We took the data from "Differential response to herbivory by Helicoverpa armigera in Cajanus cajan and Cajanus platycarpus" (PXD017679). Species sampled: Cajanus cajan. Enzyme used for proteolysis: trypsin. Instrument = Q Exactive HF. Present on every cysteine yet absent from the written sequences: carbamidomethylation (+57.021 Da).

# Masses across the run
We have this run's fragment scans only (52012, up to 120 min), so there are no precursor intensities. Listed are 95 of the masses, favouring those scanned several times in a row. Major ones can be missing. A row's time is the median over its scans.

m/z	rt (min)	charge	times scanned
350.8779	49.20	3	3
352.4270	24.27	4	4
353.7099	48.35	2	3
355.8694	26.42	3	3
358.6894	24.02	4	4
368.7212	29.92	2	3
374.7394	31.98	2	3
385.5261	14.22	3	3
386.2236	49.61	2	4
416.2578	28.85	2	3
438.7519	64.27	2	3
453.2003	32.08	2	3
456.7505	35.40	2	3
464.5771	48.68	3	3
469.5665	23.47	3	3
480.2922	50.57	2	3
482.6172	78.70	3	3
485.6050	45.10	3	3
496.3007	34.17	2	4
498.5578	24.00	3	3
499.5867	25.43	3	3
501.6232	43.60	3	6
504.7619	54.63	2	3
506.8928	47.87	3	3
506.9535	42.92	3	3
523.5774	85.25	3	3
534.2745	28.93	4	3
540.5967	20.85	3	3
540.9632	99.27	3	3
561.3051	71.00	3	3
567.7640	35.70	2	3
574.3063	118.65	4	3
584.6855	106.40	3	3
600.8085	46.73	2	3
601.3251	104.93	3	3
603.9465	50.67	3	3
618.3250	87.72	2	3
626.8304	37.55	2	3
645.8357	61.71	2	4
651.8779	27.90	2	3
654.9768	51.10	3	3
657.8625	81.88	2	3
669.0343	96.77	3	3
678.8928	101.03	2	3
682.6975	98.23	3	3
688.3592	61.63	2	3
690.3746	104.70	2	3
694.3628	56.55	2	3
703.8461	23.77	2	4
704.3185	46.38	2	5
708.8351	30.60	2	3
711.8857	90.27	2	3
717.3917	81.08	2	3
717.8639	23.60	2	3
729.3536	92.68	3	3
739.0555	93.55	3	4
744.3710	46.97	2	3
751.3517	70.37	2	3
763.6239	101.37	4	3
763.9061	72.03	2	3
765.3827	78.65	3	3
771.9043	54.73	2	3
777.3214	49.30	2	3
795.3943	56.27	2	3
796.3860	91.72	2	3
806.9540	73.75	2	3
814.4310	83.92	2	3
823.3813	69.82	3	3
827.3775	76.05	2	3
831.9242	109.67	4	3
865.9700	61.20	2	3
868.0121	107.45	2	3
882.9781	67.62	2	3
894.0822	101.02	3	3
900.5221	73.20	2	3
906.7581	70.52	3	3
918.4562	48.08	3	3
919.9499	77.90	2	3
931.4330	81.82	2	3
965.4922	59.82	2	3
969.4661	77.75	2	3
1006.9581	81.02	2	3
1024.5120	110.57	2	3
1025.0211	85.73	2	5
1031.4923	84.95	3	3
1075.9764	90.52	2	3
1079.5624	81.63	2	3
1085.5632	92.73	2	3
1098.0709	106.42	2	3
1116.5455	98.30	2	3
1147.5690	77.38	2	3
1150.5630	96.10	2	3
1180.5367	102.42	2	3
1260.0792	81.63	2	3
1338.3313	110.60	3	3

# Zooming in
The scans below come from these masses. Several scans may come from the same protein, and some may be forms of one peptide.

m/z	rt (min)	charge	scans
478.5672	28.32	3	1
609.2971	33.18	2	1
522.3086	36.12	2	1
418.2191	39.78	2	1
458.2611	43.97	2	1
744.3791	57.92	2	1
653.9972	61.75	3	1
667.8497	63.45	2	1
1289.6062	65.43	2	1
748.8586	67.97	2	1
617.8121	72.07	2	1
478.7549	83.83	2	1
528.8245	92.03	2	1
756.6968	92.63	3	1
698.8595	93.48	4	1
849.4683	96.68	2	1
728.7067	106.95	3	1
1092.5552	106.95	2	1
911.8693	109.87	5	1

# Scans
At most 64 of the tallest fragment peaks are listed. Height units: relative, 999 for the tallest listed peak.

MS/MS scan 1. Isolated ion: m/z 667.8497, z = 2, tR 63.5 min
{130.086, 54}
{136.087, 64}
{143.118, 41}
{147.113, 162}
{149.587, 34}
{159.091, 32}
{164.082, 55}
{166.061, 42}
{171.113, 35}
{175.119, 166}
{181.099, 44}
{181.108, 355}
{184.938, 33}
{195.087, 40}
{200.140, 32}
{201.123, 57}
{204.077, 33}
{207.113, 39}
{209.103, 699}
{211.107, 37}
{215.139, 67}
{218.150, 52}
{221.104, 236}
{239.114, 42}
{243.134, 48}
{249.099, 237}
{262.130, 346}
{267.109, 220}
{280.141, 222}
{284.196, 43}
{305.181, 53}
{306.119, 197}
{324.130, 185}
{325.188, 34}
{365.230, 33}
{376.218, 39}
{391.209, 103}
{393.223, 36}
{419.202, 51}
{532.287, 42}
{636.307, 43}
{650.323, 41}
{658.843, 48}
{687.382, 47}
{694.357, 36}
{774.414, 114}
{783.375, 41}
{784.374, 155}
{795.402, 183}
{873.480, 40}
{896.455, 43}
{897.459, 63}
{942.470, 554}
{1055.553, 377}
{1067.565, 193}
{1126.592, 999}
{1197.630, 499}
What each peak is: y1 175.119; y6 694.357; y7 795.402; y8 942.470; y9 1055.553; y10 1126.592; y11 1197.630; b2 209.103; b3 280.141; b4 393.223; b3-H2O 262.130; a2 181.108; a4 365.230; prec-H2O 2+ 658.843; int(TI) 215.139
Ranked matches:
1) HAALFTSTIMSR (confidence 99%)
Protein: Thiamine thiazole synthase, chloroplastic (THI1, A0A151U705)
Probably mixed in: EHGLIFMEASAK (2+, m/z 666.83): y1 147.113; y2 218.150; b2 267.109; y3 305.181; b3 324.130; y4 376.218; y7 783.375; y8 896.455

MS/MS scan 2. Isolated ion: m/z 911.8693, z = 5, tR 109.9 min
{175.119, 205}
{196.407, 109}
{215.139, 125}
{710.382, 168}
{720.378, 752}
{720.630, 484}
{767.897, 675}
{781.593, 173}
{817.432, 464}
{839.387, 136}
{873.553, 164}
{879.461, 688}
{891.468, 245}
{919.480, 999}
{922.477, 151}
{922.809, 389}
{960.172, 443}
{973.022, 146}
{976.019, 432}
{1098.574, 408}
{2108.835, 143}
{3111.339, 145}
What each peak is: none made
Ranked matches: not identified

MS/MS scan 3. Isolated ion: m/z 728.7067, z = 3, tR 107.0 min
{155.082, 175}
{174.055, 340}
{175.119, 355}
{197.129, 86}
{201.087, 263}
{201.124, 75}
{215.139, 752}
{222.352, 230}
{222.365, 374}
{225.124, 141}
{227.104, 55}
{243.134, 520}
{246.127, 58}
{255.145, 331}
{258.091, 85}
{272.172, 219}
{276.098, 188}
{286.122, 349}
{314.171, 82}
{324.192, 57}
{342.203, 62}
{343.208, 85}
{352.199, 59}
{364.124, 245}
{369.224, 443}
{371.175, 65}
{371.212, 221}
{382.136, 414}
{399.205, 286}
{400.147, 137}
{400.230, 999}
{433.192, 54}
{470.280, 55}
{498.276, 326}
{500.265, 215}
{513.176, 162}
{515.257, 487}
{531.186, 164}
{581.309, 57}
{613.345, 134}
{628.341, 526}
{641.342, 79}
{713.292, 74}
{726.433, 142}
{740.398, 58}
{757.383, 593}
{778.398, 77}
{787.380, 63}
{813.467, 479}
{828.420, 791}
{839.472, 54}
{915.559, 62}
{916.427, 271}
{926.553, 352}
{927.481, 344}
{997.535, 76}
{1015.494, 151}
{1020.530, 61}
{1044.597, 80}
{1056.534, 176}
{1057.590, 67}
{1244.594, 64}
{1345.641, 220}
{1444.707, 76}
What each peak is: y1 175.119; y2 272.172; y3 343.208; y4 400.230; y5 515.257; y6 628.341; y7 757.383; y8 828.420; y9 927.481; y10 1056.534; y12 1244.594; y13 1345.641; y14 1444.707; b2 243.134; b3 342.203; b7 740.398; b8 839.472; b10 997.535; y2-NH3 255.145; b2-H2O 225.124; b3-H2O 324.192; a2 215.139; int(PG) 155.082; int(VP) 197.129; int(AE) 201.087; int(VT) 201.124; int(PGM) 286.122; int(AEI) 314.171; int(PGMI) 399.205; int(PGMIV) 498.276
Ranked matches:
1) EIVPGMIVTGMEVAEIDGAPR (confidence 99%)
Protein: Thiamine thiazole synthase, chloroplastic (THI1, A0A151U705)

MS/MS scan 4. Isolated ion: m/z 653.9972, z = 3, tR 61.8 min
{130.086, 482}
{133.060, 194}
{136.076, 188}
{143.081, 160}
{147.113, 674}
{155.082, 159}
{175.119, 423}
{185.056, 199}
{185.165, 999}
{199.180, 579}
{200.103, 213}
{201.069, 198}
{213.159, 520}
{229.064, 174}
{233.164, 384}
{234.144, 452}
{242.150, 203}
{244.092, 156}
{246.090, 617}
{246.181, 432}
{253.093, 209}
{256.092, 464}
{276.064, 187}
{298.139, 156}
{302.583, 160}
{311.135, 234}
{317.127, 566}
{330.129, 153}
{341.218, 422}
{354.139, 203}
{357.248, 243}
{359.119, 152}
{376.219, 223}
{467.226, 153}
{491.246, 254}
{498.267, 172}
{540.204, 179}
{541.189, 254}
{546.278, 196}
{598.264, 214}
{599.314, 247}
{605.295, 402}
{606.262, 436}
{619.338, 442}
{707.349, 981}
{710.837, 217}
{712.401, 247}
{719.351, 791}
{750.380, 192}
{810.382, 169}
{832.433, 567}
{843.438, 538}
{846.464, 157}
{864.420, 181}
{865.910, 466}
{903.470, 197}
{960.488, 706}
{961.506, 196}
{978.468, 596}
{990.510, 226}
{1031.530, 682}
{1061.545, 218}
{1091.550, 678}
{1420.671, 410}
What each peak is: y1 147.113; y2 234.144; y4 376.219; y5 491.246; y6 619.338; y7 750.380; y8 864.420; y9 978.468; y10 1091.550; y10 2+ 546.278; y13 1420.671; y13 2+ 710.837; y15 2+ 810.382; b2 213.159; b3 341.218; y1-NH3 130.086; y16-NH3 2+ 865.910; a2 185.165; int(DDV) 330.129; int(QDD) 359.119
Ranked matches:
1) VLQAQDDVINNMKDAASK (confidence 99%)
Protein: V-type proton ATPase subunit E (KK1_041161, A0A151R4Y6)
Probably mixed in: DCAGAILCAAER (2+, m/z 653.80): y1 175.119; b2 276.064; y5 606.262; y6 719.351; y7 832.433; y8 903.470; y9 960.488; y10 1031.530

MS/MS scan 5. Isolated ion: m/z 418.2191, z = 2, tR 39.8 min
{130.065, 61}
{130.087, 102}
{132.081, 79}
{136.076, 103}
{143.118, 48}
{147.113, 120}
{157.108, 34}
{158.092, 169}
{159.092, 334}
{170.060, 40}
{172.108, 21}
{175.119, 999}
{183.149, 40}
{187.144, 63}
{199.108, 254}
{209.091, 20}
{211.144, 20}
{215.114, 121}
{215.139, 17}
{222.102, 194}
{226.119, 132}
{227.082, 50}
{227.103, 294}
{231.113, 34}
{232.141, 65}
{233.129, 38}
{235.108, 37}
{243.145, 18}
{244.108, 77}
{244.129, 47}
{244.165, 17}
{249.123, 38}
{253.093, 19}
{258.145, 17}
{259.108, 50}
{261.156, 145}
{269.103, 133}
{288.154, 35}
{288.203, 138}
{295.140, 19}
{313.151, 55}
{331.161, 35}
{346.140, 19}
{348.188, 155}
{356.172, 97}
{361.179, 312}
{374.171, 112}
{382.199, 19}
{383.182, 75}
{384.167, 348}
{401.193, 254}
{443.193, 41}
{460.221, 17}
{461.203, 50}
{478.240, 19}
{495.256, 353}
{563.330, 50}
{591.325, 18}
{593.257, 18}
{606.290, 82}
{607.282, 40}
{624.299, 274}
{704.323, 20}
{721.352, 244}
What each peak is: none made
Ranked matches: no peptide assigned

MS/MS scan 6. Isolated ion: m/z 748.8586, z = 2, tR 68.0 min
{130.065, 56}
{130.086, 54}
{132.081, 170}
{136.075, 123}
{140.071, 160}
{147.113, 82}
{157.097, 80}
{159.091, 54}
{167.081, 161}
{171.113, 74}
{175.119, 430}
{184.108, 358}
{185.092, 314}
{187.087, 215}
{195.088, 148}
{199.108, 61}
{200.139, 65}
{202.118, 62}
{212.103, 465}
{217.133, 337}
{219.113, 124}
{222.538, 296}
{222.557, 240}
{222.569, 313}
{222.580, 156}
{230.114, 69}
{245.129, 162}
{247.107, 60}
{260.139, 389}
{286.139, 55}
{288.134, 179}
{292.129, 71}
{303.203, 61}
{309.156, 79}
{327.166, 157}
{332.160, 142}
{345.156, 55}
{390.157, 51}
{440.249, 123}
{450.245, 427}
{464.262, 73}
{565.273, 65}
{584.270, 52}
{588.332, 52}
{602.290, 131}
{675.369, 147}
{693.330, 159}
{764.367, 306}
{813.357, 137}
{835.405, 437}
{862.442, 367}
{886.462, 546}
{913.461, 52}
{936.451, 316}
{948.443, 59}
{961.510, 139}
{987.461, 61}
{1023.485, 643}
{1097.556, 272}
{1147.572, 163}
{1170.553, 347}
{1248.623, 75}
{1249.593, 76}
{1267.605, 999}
What each peak is: y1 175.119; y4 450.245; y5 565.273; y6 693.330; y7 764.367; y8 835.405; y9 936.451; y10 1023.485; y11 1170.553; y12 1267.605; b2 230.114; b3 327.166; y12-H2O 1249.593; b2-H2O 212.103; b3-H2O 309.156; a2 202.118; int(TP-CO) 171.113; int(TP) 199.108; int(PF-CO) 217.133; int(PF) 245.129; int(PFS) 332.160
Ranked matches:
1) QTPFSTAAQDAGFR (confidence 99%)
Protein: Protein phosphatase (KK1_004878, A0A151TZ19)

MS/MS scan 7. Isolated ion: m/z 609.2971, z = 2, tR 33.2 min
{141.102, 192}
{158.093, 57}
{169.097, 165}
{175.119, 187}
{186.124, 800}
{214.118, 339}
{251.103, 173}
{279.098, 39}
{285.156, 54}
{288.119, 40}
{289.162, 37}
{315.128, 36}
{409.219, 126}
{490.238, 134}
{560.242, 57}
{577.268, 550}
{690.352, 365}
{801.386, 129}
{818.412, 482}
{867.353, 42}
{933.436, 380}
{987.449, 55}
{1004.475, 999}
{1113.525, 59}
What each peak is: y1 175.119; y2 289.162; y4 490.238; y5 577.268; y6 690.352; y7 818.412; y8 933.436; y9 1004.475; b2 214.118; b3 285.156; y1-NH3 158.093; y5-NH3 560.242; y7-NH3 801.386; y9-NH3 987.449; a2 186.124; int(ADQ) 315.128
Ranked matches:
1) NVADQLSSNNR (confidence 99%)
Protein: Uncharacterized protein (KK1_025416, A0A151SCX8)

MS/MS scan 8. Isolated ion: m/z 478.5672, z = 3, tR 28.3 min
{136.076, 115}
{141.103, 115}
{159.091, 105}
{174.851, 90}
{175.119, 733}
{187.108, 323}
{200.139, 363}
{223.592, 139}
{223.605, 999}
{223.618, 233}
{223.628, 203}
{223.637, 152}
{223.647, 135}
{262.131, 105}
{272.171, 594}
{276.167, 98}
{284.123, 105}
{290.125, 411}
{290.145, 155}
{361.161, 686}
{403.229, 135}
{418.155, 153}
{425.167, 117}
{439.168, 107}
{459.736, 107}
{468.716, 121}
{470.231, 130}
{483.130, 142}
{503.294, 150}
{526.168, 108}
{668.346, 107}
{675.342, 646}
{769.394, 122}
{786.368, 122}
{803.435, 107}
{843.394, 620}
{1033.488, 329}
What each peak is: y1 175.119; y2 276.167; y4 503.294; y6 675.342; y7 803.435; y8 2+ 459.736; y9 1033.488; b2 187.108; b3-H2O 284.123
Ranked matches:
1) VSDVDDKGDNLTR (confidence 99%)
Protein: Neurobeachin-like protein 2 (KK1_018859, A0A151TB46)

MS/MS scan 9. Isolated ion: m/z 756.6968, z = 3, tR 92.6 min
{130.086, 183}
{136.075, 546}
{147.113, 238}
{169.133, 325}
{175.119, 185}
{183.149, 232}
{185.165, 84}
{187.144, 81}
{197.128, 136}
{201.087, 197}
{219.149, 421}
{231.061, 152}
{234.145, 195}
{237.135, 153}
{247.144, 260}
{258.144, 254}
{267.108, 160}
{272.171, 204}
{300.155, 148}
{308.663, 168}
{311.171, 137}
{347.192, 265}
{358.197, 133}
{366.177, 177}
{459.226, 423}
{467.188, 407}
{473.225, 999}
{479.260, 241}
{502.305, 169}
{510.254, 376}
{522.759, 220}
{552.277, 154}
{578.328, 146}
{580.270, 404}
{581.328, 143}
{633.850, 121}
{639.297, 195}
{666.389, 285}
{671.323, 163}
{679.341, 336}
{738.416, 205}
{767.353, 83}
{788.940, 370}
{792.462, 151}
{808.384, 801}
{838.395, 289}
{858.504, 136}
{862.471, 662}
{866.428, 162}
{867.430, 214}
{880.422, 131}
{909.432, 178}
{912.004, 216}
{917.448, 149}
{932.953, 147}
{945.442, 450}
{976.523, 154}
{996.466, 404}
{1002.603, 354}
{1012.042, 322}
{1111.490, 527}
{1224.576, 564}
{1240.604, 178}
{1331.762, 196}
What each peak is: y1 147.113; y3 347.192; y4 510.254; y5 639.297; y6 767.353; y7 838.395; y8 909.432; y9 996.466; y10 1111.490; y11 1224.576; b2 231.061; b4 467.188; b5 580.270; b6 679.341; b7 808.384; b8 945.442; b8 2+ 473.225; b9 2+ 522.759; y1-NH3 130.086; y2-H2O 258.144; b12-H2O 2+ 671.323; a5 552.277; a8 917.448; int(AE) 201.087; int(VH) 237.135; int(EH) 267.108; int(VEH) 366.177; int(HLVE) 479.260; Y immonium 136.075
Ranked matches:
1) DDVHLVEHVLDSAAQEYAEK (confidence 99%)
Protein: V-type proton ATPase subunit E (KK1_041161, A0A151R4Y6)

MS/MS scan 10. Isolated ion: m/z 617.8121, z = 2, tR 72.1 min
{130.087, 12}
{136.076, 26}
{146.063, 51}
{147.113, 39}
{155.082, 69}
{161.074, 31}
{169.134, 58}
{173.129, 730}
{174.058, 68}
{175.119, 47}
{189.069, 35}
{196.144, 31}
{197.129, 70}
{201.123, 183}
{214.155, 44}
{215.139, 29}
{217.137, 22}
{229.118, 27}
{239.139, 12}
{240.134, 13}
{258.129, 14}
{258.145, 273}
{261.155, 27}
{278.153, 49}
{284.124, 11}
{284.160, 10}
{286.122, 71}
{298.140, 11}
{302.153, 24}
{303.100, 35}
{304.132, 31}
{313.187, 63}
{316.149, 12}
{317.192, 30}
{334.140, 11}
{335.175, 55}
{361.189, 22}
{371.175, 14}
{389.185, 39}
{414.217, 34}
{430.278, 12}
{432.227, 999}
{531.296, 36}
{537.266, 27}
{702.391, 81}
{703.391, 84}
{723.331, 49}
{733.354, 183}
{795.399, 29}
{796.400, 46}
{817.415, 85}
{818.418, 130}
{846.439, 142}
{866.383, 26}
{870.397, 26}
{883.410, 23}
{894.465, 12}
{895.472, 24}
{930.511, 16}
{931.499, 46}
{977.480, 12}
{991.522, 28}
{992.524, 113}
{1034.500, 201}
What each peak is: y1 147.113; y2 278.153; y3 335.175; y4 432.227; y5 531.296; y7 733.354; y8 846.439; y9 977.480; y10 1034.500; b2 201.123; b3 258.145; b4 389.185; y1-NH3 130.087; y4-H2O 414.217; b3-H2O 240.134; b4-H2O 371.175; a2 173.129; a4 361.189; int(PG) 155.082; int(GM-CO) 161.074; int(VP-CO) 169.134; int(GM) 189.069; int(VP) 197.129; int(ID) 229.118; int(SVP) 284.160; int(PGM) 286.122; int(IDS-H2O) 298.140; int(IGM) 302.153; int(IDS) 316.149
Ranked matches:
1) SIGMIDSVPGMK (confidence 99%)
Protein: Thiamine thiazole synthase, chloroplastic (THI1, A0A151U705)

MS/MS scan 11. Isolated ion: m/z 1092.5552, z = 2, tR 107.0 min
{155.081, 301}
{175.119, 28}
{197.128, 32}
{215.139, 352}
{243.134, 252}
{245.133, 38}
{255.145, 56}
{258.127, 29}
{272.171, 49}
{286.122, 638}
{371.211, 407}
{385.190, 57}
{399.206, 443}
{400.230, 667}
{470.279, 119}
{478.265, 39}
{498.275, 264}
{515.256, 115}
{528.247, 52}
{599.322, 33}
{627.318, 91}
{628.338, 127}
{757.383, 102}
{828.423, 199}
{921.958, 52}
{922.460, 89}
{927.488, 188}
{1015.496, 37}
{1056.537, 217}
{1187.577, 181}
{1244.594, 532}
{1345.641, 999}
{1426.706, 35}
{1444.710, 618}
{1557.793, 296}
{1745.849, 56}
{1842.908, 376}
Same neutral mass as scan 3, at another charge and at about the same time. Recurring here: that scan's y6, y7, y8, y9, y10, y12, y13 and y14.
What each peak is: y1 175.119; y2 272.171; y4 400.230; y5 515.256; y6 628.338; y7 757.383; y8 828.423; y9 927.488; y10 1056.537; y11 1187.577; y12 1244.594; y13 1345.641; y14 1444.710; y15 1557.793; y17 1745.849; y18 1842.908; y18 2+ 921.958; b2 243.134; b6 627.318; y2-NH3 255.145; y14-H2O 1426.706; b5-H2O 478.265; a2 215.139; a6 599.322; int(PG) 155.081; int(VP) 197.128; int(MI) 245.133; int(PGM) 286.122; int(VPGM) 385.190; int(PGMI) 399.206; int(PGMIV) 498.275; y18 2+ isotope 922.460
Ranked matches:
1) EIVPGMIVTGMEVAEIDGAPR (confidence 99%)
Protein: Thiamine thiazole synthase, chloroplastic (THI1, A0A151U705)

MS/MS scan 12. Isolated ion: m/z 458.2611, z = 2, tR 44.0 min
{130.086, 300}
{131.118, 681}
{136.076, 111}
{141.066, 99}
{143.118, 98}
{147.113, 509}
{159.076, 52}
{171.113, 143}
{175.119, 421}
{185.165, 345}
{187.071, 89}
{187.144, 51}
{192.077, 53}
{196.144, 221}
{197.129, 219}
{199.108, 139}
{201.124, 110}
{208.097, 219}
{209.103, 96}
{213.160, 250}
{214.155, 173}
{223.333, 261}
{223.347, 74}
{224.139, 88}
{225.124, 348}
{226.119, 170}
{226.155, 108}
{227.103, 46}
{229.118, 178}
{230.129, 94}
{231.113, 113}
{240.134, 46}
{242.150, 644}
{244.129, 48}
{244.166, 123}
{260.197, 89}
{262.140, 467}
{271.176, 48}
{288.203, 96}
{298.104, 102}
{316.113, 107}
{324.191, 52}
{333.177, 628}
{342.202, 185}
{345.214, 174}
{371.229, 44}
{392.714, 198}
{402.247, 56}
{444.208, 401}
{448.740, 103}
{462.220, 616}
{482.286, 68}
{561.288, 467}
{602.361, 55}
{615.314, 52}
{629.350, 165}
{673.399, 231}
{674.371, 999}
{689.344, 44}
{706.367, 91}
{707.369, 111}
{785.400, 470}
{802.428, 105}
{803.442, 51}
What each peak is: y1 147.113; y2 262.140; y3 333.177; y4 462.220; y5 561.288; y6 674.371; y7 802.428; b2 242.150; y1-NH3 130.086; y2-H2O 244.129; y4-H2O 444.208; y7-NH3 785.400; y7-H2O 2+ 392.714; b2-H2O 224.139; b2-NH3 225.124; a2 214.155; int(AD-CO) 159.076; int(LV-CO) 185.165; int(AD) 187.071; int(VE-CO) 201.124; int(LV) 213.160; int(VE) 229.118; int(EAD-H2O) 298.104; int(EAD) 316.113; int(LVE-H2O) 324.191; int(LVE) 342.202
Ranked matches:
1) LQLVEADK (confidence 99%)
Protein: V-type proton ATPase subunit E (KK1_041161, A0A151R4Y6)

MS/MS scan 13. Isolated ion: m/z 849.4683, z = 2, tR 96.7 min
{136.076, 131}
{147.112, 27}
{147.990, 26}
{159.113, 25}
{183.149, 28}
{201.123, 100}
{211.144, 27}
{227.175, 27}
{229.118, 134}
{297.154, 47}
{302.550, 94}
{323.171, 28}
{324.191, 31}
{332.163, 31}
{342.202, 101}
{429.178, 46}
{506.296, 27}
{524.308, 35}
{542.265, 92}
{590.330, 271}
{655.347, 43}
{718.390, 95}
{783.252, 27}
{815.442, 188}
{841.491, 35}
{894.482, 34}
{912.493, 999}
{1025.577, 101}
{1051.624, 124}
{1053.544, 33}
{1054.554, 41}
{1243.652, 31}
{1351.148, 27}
What each peak is: y1 147.112; y5 590.330; y7 718.390; y8 815.442; y9 912.493; y10 1025.577; y12 1243.652; b2 229.118; b3 342.202; b3-H2O 324.191; b5-H2O 524.308; b6-H2O 655.347; a2 201.123; int(LP-CO) 183.149; int(LP) 211.144; int(LL) 227.175; int(PAQ) 297.154; int(PPGA) 323.171; int(LSM) 332.163
Ranked matches:
1) EVLLSMLPPGAPAQFK (confidence 99%)
Protein: Beta-carotene isomerase D27-like C-terminal domain-containing protein (KK1_042314, A0A151R222)

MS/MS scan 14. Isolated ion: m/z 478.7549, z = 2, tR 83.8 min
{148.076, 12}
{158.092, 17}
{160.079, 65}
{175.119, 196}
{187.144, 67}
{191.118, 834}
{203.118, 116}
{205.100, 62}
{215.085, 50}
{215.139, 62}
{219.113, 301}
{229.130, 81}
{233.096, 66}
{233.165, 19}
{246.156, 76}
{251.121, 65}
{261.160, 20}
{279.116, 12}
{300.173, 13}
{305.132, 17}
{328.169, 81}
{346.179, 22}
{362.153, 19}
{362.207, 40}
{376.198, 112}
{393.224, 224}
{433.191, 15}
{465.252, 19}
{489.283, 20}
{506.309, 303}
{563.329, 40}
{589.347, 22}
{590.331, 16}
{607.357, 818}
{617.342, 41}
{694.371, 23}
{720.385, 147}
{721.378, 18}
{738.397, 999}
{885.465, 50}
What each peak is: y1 175.119; y2 246.156; y3 393.224; y4 506.309; y5 607.357; y6 738.397; y7 885.465; b2 219.113; y1-NH3 158.092; y2-NH3 229.130; y3-NH3 376.198; y4-NH3 489.283; y5-H2O 589.347; y5-NH3 590.331; y6-H2O 720.385; b4-H2O 433.191; a2 191.118; int(TL-CO) 187.144; int(MT-CO) 205.100; int(MT-H2O) 215.085; int(TL) 215.139; int(MT) 233.096; int(LF-CO) 233.165; int(FM-CO) 251.121; int(LF) 261.160; int(FM) 279.116; int(MTL-H2O) 328.169; int(MTL) 346.179; int(TLF) 362.207
Ranked matches:
1) AFMTLFAR (confidence 99%)
Protein: Beta-carotene isomerase D27-like C-terminal domain-containing protein (KK1_042314, A0A151R222)

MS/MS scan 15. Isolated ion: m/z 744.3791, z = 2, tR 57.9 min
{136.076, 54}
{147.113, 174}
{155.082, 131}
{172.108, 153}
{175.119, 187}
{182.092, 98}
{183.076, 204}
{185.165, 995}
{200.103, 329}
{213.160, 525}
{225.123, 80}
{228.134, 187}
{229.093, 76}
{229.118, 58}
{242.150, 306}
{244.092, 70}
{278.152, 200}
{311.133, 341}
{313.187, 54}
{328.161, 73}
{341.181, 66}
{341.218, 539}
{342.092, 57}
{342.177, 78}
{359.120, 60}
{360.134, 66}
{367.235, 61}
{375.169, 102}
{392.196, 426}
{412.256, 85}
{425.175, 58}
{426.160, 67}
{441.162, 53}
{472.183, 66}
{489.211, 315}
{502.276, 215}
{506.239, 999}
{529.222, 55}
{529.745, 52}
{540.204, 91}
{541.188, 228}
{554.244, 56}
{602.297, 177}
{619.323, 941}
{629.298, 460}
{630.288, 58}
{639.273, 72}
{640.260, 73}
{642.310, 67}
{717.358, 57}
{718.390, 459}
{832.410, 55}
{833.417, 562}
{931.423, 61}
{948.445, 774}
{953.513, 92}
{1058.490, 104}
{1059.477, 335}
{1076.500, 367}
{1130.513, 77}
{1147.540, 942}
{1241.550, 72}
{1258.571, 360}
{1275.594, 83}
Compared with scan 4, this peptide measures about 472.23 Da lighter. The peaks in common include that scan's b2, b3 and y1. Shifted by that mass: that scan's y7 to 278.152 (y2 here), y8 to 392.196 (y3 here), y9 to 506.239 (y4 here), y10 to 619.323 (y5 here), y13 to 948.445 (y8 here).
What each peak is: y1 147.113; y2 278.152; y3 392.196; y4 506.239; y5 619.323; y6 718.390; y7 833.417; y8 948.445; y9 1076.500; y10 1147.540; y11 1275.594; b2 213.160; b3 341.218; b4 412.256; y3-NH3 375.169; y4-NH3 489.211; y5-NH3 602.297; y8-NH3 931.423; y9-H2O 1058.490; y9-NH3 1059.477; y9-H2O 2+ 529.745; y10-NH3 1130.513; y11-NH3 1258.571; y11-H2O 2+ 629.298; a2 185.165; int(QA-CO) 172.108; int(QA) 200.103; int(IN) 228.134; int(NN) 229.093; int(LQ) 242.150; int(QD) 244.092; int(LQA) 313.187; int(QAQ) 328.161; int(INN) 342.177; int(QDD) 359.120; int(NNM) 360.134
Ranked matches:
1) VLQAQDDVINNMK (confidence 99%)
Protein: V-type proton ATPase subunit E (KK1_041161, A0A151R4Y6)

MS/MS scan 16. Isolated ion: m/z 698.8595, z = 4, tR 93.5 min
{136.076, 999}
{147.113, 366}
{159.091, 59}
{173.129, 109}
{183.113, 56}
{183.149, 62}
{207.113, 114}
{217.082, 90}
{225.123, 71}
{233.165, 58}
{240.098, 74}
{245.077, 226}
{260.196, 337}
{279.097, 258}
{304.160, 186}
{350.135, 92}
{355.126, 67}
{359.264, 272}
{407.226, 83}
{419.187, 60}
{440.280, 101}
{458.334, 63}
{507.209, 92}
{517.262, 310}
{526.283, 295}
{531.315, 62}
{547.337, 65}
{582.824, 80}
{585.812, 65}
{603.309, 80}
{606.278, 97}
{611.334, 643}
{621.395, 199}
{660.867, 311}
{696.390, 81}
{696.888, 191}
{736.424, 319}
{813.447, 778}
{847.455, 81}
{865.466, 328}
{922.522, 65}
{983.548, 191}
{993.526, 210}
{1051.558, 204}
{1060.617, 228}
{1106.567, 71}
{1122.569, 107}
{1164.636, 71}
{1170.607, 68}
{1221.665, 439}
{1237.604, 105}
What each peak is: y1 147.113; y2 260.196; y3 359.264; y4 458.334; y5 621.395; y6 736.424; y7 865.466; y8 993.526; y9 1122.569; y10 1237.604; b5 547.337; b5 3+ 183.113; b8 922.522; b9 1051.558; b9 2+ 526.283; b10 1164.636; b10 2+ 582.824; b11 1221.665; b11 2+ 611.334; b12 2+ 660.867; b13 2+ 696.390; y7-H2O 847.455; int(DE-CO) 217.082; int(DE) 245.077; int(YD) 279.097; int(AYD) 350.135; int(EDYV) 507.209; Y immonium 136.076; b13 2+ isotope 696.888
Ranked matches:
1) KPAHLFLDELGVAYDEQEDYVVIK via the M+1 peak (confidence 99%)
Protein: Thiamine thiazole synthase, chloroplastic (THI1, A0A151U705)

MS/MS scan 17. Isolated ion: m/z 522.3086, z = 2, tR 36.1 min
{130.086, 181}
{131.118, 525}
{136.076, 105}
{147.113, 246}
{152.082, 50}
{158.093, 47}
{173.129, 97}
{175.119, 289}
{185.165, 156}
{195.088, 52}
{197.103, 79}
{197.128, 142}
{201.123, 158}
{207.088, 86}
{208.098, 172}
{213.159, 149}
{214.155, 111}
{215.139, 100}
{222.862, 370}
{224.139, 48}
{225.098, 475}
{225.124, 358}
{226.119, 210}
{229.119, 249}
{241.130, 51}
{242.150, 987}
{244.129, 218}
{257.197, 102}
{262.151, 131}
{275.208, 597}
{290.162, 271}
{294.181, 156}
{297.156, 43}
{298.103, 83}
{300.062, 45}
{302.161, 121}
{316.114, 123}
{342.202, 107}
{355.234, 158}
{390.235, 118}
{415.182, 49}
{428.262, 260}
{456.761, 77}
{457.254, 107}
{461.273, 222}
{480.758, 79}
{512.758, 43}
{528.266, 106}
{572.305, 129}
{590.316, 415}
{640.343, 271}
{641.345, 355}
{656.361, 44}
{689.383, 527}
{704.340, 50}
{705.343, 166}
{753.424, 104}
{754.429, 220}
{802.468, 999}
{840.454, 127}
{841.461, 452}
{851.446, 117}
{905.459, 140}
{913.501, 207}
Against scan 12, this peptide measures about 128.09 Da heavier. The peaks in common include scan 12's b2 and y1. Shifted by that mass: that scan's y2 to 390.235 (y3 here), y3 to 461.273 (y4 here), y4 to 590.316 (y5 here), y5 to 689.383 (y6 here), y6 to 802.468 (y7 here).
What each peak is: y1 147.113; y2 275.208; y3 390.235; y4 461.273; y5 590.316; y6 689.383; y7 802.468; b2 242.150; b3 355.234; y1-NH3 130.086; y2-H2O 257.197; y5-H2O 572.305; y8-NH3 913.501; y8-H2O 2+ 456.761; y8-NH3 2+ 457.254; b2-H2O 224.139; b2-NH3 225.124; a2 214.155; int(LV-CO) 185.165; int(VE-CO) 201.123; int(LV) 213.159; int(VE) 229.119; int(DK) 244.129; int(EAD-H2O) 298.103; int(EAD) 316.114; int(LVE) 342.202; int(VEAD) 415.182
Ranked matches:
1) LQLVEADKK (confidence 99%)
Protein: V-type proton ATPase subunit E (KK1_041161, A0A151R4Y6)

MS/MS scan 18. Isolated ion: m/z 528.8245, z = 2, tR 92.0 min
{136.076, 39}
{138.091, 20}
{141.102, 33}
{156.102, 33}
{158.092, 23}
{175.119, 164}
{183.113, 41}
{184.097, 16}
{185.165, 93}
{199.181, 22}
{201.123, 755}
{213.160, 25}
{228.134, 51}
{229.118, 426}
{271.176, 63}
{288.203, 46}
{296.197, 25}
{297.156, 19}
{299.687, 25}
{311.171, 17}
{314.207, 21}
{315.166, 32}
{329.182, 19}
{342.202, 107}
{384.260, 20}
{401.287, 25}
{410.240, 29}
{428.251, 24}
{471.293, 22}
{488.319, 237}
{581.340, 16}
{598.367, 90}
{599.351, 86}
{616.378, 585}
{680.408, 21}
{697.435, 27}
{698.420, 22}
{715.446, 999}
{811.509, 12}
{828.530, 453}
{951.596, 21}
What each peak is: y1 175.119; y2 288.203; y3 401.287; y4 488.319; y5 616.378; y6 715.446; y7 828.530; b2 229.118; b3 342.202; y1-NH3 158.092; y2-NH3 271.176; y3-NH3 384.260; y4-NH3 471.293; y5-H2O 598.367; y5-NH3 599.351; y5-H2O 2+ 299.687; y6-H2O 697.435; y6-NH3 698.420; y7-NH3 811.509; a2 201.123; a3 314.207; int(IV-CO) 185.165; int(IV) 213.160; int(VQ) 228.134; int(VQS-H2O) 297.156; int(QSL-H2O) 311.171; int(VQS) 315.166; int(QSL) 329.182; int(IVQS) 428.251
Ranked matches:
1) DLIVQSLLR (confidence 99%)
Protein: V-type proton ATPase subunit E (KK1_041161, A0A151R4Y6)

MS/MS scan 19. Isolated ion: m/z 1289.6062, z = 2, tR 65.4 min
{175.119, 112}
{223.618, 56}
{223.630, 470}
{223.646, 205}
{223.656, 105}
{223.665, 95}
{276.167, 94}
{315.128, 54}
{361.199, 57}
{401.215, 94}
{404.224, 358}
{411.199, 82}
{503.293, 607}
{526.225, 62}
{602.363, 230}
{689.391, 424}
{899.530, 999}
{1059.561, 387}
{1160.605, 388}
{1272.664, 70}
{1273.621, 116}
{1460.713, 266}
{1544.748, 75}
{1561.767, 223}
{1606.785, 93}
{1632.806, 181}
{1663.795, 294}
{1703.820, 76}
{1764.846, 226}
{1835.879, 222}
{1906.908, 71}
What each peak is: none made
Ranked matches: unknown

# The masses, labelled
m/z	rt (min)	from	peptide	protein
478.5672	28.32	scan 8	VSDVDDKGDNLTR	Neurobeachin-like protein 2 (A0A151TB46)
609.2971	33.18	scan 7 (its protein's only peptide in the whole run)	NVADQLSSNNR	Uncharacterized protein (A0A151SCX8) (rests on one peptide)
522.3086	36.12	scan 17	LQLVEADKK	V-type proton ATPase subunit E (A0A151R4Y6)
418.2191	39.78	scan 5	not assigned	-
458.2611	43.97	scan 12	LQLVEADK	V-type proton ATPase subunit E (A0A151R4Y6)
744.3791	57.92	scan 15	VLQAQDDVINNMK	V-type proton ATPase subunit E (A0A151R4Y6)
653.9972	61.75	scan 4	VLQAQDDVINNMKDAASK	V-type proton ATPase subunit E (A0A151R4Y6)
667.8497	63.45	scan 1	HAALFTSTIMSR	THI1
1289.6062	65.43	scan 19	not assigned	-
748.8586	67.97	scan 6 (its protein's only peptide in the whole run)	QTPFSTAAQDAGFR	Protein phosphatase (A0A151TZ19) (rests on one peptide)
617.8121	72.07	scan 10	SIGMIDSVPGMK	THI1
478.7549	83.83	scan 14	AFMTLFAR	Beta-carotene isomerase D27-like C-terminal domain-containing protein (A0A151R222)
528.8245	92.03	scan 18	DLIVQSLLR	V-type proton ATPase subunit E (A0A151R4Y6)
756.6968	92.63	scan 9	DDVHLVEHVLDSAAQEYAEK	V-type proton ATPase subunit E (A0A151R4Y6)
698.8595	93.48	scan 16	KPAHLFLDELGVAYDEQEDYVVIK via the M+1 peak	THI1
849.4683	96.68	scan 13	EVLLSMLPPGAPAQFK	Beta-carotene isomerase D27-like C-terminal domain-containing protein (A0A151R222)
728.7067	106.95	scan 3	EIVPGMIVTGMEVAEIDGAPR	THI1
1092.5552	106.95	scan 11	EIVPGMIVTGMEVAEIDGAPR	THI1
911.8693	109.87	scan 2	not assigned	-

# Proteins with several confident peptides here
- Scans 1, 3, 10, 11 and 16: 4 peptides of Thiamine thiazole synthase, chloroplastic (THI1, A0A151U705). These scans cover residues 133-168, 243-254 and 271-291 of its 346 residues.
- Scans 4, 9, 12, 15, 17 and 18: 6 peptides of V-type proton ATPase subunit E (KK1_041161, A0A151R4Y6). These scans cover residues 41-49, 81-98, 116-124 and 137-156 of its 266 residues.
- Scans 13 and 14: 2 peptides of Beta-carotene isomerase D27-like C-terminal domain-containing protein (KK1_042314, A0A151R222). These scans cover residues 60-67 and 112-127 of its 260 residues.